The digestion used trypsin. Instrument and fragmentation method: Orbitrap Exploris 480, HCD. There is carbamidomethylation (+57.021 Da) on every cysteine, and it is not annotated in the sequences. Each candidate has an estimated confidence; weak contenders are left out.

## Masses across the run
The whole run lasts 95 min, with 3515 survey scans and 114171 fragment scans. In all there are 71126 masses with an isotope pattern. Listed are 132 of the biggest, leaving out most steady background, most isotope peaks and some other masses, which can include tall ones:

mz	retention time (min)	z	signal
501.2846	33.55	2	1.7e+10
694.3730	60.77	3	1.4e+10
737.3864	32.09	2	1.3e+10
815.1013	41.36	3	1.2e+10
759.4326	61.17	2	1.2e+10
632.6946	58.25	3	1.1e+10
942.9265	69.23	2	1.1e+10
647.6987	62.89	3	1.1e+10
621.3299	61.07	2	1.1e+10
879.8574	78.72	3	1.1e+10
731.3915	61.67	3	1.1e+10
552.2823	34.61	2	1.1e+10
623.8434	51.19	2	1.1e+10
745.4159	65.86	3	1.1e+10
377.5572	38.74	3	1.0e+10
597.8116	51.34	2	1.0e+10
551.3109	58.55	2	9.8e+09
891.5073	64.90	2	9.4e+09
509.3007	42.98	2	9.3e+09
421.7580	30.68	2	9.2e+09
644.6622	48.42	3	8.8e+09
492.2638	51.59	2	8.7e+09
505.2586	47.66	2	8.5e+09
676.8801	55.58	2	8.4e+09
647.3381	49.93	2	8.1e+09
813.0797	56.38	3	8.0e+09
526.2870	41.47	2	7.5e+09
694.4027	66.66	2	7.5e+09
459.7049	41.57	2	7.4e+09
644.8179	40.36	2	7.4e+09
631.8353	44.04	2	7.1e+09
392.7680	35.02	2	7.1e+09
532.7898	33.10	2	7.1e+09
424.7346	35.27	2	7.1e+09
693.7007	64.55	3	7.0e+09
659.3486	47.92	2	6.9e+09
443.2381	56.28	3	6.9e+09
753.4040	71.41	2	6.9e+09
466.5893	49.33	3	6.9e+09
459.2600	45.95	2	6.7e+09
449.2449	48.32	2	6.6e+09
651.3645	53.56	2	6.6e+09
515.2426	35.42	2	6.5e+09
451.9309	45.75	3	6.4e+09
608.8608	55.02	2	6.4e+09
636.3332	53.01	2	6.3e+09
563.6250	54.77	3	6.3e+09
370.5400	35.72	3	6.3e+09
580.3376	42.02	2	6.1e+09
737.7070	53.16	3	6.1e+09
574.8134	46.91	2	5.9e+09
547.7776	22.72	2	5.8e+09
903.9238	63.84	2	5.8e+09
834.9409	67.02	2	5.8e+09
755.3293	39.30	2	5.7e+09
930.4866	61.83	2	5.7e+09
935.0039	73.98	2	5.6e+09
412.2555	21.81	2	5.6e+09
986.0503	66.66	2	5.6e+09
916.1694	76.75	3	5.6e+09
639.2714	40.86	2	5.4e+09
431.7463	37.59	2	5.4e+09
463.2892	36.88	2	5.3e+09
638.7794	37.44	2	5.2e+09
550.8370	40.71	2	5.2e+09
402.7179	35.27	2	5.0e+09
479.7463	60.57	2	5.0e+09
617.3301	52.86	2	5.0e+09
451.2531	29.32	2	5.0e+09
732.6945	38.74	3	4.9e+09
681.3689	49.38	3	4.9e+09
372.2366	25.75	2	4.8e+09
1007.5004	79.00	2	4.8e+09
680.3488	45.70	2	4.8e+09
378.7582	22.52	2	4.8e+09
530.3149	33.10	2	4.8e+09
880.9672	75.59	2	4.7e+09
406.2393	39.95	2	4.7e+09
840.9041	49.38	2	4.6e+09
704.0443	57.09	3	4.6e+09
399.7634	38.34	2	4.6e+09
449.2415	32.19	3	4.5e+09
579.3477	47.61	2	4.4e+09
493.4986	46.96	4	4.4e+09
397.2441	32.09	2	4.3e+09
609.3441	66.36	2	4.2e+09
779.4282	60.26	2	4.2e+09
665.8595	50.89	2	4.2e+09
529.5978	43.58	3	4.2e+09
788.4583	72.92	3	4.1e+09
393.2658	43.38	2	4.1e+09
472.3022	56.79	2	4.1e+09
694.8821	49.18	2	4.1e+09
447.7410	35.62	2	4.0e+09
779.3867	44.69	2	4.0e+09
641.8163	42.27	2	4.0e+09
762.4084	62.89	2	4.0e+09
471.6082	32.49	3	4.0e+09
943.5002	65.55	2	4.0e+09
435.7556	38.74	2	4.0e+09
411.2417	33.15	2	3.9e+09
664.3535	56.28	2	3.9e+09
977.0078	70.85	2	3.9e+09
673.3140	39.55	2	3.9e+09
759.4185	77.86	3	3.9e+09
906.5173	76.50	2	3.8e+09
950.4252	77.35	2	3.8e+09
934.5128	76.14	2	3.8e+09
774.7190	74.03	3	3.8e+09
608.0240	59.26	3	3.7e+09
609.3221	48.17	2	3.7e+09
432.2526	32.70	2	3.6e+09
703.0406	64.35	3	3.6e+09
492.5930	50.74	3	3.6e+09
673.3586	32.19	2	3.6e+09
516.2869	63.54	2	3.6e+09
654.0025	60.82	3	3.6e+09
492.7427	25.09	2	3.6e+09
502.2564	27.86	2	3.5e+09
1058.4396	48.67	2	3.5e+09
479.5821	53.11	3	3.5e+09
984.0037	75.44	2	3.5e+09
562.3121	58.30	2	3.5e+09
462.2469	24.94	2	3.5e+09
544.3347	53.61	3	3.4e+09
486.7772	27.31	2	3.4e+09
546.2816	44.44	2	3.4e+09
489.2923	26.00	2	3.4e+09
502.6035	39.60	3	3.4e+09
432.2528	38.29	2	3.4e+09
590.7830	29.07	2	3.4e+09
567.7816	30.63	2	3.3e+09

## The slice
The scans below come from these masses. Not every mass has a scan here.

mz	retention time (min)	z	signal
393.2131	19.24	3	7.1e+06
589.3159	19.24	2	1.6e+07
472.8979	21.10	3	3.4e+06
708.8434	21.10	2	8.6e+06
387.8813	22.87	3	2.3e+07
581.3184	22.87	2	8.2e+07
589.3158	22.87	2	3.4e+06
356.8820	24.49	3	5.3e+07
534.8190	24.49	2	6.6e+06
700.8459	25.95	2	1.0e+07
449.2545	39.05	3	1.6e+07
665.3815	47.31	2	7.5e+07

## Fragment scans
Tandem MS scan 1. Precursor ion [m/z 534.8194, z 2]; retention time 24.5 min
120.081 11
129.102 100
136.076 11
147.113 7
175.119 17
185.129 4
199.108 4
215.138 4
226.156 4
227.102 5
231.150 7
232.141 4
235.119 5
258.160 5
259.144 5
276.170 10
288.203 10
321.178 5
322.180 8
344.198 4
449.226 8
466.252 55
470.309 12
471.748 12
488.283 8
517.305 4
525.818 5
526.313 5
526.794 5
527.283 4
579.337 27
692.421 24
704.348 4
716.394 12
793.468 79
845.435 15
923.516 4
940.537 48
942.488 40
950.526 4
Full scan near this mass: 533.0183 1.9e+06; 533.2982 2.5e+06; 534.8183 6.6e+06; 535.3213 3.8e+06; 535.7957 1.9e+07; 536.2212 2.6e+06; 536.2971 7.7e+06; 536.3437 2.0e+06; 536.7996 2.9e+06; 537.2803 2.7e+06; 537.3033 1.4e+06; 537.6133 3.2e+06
Best candidate: KFTLLPHGR
Est. probability: 99%
Not ruled out: none in contention
Ion assignments:
793.468	y7
466.252	y4
940.537	y8
579.337	y5
692.421	y6
175.119	y1
120.081	F immonium
276.170	b2
449.226	y4-17
235.119	internal PH
258.160	b2-18
259.144	b2-17
525.818	prec-18^2
232.141	y2
215.138	internal TL
923.516	y8-17

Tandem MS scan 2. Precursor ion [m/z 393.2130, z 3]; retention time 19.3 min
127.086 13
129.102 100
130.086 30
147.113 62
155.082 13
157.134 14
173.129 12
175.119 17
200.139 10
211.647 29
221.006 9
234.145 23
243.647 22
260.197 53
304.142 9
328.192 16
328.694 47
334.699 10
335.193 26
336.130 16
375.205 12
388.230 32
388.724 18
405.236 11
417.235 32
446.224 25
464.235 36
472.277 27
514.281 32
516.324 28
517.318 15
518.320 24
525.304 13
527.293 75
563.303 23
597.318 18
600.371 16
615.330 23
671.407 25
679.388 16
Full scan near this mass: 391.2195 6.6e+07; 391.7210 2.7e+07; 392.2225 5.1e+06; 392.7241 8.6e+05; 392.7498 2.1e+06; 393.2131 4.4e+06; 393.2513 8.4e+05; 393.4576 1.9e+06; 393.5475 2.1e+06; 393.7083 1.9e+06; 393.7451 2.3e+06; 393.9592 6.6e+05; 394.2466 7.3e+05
Best candidate: M[Oxidation]RPLTVETSK
Est. probability: 99%
Not ruled out: none in contention
Ion assignments:
129.102	y1-18
147.113	y1
464.235	y4
514.281	b4
130.086	y1-17
335.193	y3
446.224	y4-18
234.145	y2
615.330	b5
563.303	y5
597.318	b5-18
304.142	b2

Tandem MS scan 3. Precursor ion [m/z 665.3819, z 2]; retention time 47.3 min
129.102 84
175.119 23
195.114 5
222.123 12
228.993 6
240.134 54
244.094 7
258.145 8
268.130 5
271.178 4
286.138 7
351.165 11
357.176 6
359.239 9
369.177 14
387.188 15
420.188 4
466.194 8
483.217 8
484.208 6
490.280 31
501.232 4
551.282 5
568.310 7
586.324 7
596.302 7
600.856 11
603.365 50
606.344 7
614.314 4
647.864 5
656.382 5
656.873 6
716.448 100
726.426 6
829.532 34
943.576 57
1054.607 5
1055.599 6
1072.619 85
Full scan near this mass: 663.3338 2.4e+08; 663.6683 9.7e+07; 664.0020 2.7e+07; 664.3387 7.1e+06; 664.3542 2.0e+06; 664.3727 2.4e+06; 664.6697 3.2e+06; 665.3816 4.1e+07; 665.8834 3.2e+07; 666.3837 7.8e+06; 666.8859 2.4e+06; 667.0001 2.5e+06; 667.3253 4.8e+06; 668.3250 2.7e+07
Best candidate: unidentified

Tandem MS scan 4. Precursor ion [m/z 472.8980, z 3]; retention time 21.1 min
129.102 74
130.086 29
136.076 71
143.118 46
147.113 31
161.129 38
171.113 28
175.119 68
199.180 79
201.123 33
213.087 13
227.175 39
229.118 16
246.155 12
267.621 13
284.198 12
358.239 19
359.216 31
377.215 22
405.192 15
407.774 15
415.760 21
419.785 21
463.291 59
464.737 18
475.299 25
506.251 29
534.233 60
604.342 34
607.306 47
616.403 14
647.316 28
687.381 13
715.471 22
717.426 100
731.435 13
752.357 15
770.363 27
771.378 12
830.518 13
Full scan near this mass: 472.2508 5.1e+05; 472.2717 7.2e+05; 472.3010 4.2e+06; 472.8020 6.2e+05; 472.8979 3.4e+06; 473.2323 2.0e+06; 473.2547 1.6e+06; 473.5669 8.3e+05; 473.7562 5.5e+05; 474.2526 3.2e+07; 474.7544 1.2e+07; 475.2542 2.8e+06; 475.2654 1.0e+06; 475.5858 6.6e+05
Best candidate: RTM[Oxidation]ELYTETTR
Est. probability: 99%
Not ruled out: none in contention
Ion assignments:
136.076	Y immonium
175.119	y1
534.233	b4
607.306	y5
506.251	y4
647.316	b5
770.363	y6
377.215	y3
752.357	y6-18
405.192	b3
267.621	b4^2

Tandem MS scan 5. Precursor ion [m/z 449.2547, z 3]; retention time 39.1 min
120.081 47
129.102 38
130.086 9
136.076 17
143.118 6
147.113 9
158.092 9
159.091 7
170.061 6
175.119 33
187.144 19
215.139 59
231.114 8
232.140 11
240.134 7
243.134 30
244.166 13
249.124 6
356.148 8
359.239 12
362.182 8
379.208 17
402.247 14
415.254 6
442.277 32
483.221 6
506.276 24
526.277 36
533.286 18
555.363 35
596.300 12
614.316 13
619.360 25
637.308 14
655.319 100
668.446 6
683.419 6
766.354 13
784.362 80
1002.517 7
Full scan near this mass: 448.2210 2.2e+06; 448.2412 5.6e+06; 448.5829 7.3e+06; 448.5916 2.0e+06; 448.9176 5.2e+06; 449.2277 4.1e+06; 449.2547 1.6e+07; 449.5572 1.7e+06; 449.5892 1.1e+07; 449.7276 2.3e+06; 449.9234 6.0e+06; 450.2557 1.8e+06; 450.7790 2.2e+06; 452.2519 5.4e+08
Best candidate: EKE[Methyl]NVLIM[Oxidation]AIR
Est. probability: 45%
Not ruled out: EK[Methyl]ENVLIM[Oxidation]AIR (confidence 15%)
Ion assignments for the first candidate:
555.363	y5-64
175.119	y1
442.277	y4-64
619.360	y5
506.276	y4
614.316	b5
359.239	y3
596.300	b5-18
158.092	y1-17
240.134	b2-18
668.446	y6-64
249.124	b4-18^2

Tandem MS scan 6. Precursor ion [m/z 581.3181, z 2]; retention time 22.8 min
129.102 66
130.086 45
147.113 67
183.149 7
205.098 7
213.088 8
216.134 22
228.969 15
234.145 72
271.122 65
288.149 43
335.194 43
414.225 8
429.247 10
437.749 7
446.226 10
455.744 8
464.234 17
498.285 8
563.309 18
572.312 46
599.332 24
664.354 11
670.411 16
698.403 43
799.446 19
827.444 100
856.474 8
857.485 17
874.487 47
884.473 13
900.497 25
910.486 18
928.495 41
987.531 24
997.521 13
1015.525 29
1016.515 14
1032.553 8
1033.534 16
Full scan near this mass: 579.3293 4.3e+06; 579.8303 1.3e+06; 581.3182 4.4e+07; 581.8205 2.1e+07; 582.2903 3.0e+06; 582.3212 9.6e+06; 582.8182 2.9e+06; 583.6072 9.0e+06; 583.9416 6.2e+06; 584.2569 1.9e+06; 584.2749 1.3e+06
Relative to scan 2, this peptide measures about 16.00 Da lighter. The peaks in common include scan 2's y1, y2, y3, y4 and y5. Moved by the same mass: that scan's b2 to 288.149, b4 to 498.285, b5 to 599.332.
Best candidate: MRPLTVETSK
Est. probability: 99%
Not ruled out: none in contention
Ion assignments:
827.444	b7
234.145	y2
147.113	y1
129.102	y1-18
271.122	b2-17
874.487	y8
572.312	prec-18^2
130.086	y1-17
288.149	b2
698.403	b6
335.194	y3
928.495	b8
1015.525	b9
900.497	a8
987.531	a9
599.332	b5
216.134	y2-18
799.446	a7
563.309	y5
910.486	b8-18
464.234	y4
670.411	a6
997.521	b9-18
664.354	y6
446.226	y4-18
856.474	y8-18
455.744	b8-18^2
498.285	b4
414.225	b7^2
437.749	y8^2

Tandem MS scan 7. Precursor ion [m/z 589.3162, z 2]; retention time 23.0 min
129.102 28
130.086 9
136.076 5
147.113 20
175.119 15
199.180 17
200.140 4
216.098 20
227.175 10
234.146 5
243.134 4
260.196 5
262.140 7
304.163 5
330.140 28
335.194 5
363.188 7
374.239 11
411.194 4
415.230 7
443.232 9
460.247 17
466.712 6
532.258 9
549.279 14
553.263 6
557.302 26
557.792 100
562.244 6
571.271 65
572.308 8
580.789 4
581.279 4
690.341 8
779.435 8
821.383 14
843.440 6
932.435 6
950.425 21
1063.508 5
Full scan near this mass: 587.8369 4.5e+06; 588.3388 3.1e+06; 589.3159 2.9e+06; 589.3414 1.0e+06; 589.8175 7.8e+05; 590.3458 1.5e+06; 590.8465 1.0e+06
The same neutral mass as scan 2, in a different charge state, but 4 min later. The peaks in common include scan 2's y1, y2 and y3.
Best candidate: M[Oxidation]RPLTVETSK
Est. probability: 90%
Not ruled out: none in contention
Ion assignments:
129.102	y1-18
147.113	y1
130.086	y1-17
779.435	b7-64
843.440	b7
234.146	y2
335.194	y3
Likely co-fragmented peptide: ILEMKEEER, 2+, precursor 588.80. Ions: y1 175.119, b2 227.175, y2 304.163, y4 562.244, y5 690.341, y6 821.383, y7 950.425, y8 1063.508

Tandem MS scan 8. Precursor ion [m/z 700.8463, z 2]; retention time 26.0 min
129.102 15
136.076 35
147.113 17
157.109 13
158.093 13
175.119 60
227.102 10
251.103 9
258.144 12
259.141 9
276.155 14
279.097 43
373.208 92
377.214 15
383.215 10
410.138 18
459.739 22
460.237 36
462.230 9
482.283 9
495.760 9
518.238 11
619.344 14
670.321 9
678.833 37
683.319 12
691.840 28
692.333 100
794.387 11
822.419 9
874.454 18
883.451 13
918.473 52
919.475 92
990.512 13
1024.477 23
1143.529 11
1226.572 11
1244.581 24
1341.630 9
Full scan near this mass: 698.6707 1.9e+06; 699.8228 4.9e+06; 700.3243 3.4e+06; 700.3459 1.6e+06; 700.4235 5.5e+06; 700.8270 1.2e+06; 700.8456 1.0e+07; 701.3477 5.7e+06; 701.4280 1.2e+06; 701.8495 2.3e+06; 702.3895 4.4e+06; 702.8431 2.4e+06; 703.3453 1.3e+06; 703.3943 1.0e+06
Compared with scan 4, this peptide measures about 15.99 Da lighter. The peaks in common include scan 4's y1 and y3. Shifted by that mass: that scan's b4 to 518.238.
Best candidate: RTMELYTETTR
Est. probability: 99%
Not ruled out: none in contention
Ion assignments:
692.333	prec-17^2
175.119	y1
136.076	Y immonium
691.840	prec-18^2
1244.581	y10
1024.477	b8
377.214	y3
883.451	y7
158.093	y1-17
157.109	y1-18
1143.529	y9
1226.572	b10
518.238	b4
794.387	b6
259.141	y2-17
Likely co-fragmented peptide: YDMAPAMHVAHR, 2+, precursor 699.82. Ions: b2 279.097, y3 383.215, b3 410.138, y4 482.283, y5 619.344, y8 918.473

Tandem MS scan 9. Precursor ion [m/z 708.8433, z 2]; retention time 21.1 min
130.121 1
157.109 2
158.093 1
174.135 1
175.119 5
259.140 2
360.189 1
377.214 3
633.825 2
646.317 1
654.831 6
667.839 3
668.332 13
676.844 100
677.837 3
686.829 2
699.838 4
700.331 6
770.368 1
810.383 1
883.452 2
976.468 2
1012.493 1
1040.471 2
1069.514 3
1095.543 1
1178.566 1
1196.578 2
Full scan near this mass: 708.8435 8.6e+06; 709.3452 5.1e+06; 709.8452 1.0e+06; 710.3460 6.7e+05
The same neutral mass as scan 4, at another charge and at about the same time. Recurring here: scan 4's y1, y3 and y6.
Best candidate: RTM[Oxidation]ELYTETTR
Est. probability: 99%
Not ruled out: none in contention
Ion assignments:
676.844	prec-64^2
700.331	prec-17^2
175.119	y1
699.838	prec-18^2
377.214	y3
1196.578	y10-64
883.452	y7
157.109	y1-18
976.468	b8-64
259.140	y2-17
1040.471	b8
1178.566	b10-64
1012.493	y8
158.093	y1-17
360.189	y3-17
770.368	y6
810.383	b6

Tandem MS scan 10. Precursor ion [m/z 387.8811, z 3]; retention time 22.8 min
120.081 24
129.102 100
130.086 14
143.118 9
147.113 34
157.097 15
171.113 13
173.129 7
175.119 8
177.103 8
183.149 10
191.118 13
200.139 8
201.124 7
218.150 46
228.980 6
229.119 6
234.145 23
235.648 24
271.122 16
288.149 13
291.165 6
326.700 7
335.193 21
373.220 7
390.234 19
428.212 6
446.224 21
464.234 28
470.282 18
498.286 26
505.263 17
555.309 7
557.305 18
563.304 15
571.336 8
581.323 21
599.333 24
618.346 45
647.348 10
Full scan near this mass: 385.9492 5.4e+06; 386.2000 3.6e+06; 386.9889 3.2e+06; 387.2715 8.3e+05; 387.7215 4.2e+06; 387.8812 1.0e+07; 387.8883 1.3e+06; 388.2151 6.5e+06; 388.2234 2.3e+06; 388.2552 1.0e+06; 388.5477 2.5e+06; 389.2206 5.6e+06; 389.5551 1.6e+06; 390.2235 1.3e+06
Same neutral mass as scan 6, at another charge and at about the same time. Shared peaks include scan 6's b2, b4, b5, y1, y2, y3, y4 and y5.
Best candidate: MRPLTVETSK
Est. probability: 99%
Not ruled out: none in contention
Ion assignments:
129.102	y1-18
147.113	y1
464.234	y4
498.286	b4
599.333	b5
234.145	y2
446.224	y4-18
335.193	y3
581.323	b5-18
271.122	b2-17
563.304	y5
130.086	y1-17
288.149	b2
571.336	a5
291.165	b5-18^2

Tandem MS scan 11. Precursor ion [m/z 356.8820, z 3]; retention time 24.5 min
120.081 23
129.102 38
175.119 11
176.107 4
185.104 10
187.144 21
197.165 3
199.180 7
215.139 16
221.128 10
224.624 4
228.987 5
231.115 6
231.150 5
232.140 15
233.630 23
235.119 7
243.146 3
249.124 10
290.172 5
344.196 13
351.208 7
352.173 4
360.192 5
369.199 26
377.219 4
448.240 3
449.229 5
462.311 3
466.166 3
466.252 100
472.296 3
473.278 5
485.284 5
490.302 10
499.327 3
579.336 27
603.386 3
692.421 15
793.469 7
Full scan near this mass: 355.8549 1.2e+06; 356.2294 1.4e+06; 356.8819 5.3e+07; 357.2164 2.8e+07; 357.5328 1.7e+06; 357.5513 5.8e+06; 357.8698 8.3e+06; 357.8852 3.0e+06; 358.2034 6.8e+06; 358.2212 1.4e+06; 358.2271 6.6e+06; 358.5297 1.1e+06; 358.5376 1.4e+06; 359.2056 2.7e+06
The same neutral mass as scan 1, at another charge and at about the same time. The peaks in common include that scan's y1, y2, y4, y5, y6 and y7.
Best candidate: KFTLLPHGR
Est. probability: 99%
Not ruled out: none in contention
Ion assignments:
466.252	y4
579.336	y5
369.199	y3
233.630	y4^2
120.081	F immonium
187.144	internal TL-28
215.139	internal TL
232.140	y2
692.421	y6
175.119	y1
249.124	internal FT
490.302	b4
185.104	y3^2
221.128	internal FT-28
235.119	internal PH
351.208	prec-17^3
793.469	y7
231.115	internal FT-18
473.278	b4-17
360.192	b3-17
449.229	y4-17
290.172	y5^2
352.173	y3-17
377.219	b3
472.296	b4-18
462.311	a4
603.386	b5
448.240	y4-18

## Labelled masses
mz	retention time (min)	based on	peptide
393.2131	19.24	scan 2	M[Oxidation]RPLTVETSK
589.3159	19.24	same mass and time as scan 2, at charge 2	M[Oxidation]RPLTVETSK
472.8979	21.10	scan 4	RTM[Oxidation]ELYTETTR
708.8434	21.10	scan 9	RTM[Oxidation]ELYTETTR
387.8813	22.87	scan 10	MRPLTVETSK
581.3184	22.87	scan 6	MRPLTVETSK
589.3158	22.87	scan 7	M[Oxidation]RPLTVETSK
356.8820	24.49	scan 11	KFTLLPHGR
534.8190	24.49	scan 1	KFTLLPHGR
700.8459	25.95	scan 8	RTMELYTETTR
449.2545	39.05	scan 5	EKE[Methyl]NVLIM[Oxidation]AIR (only a guess)
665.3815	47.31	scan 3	not assigned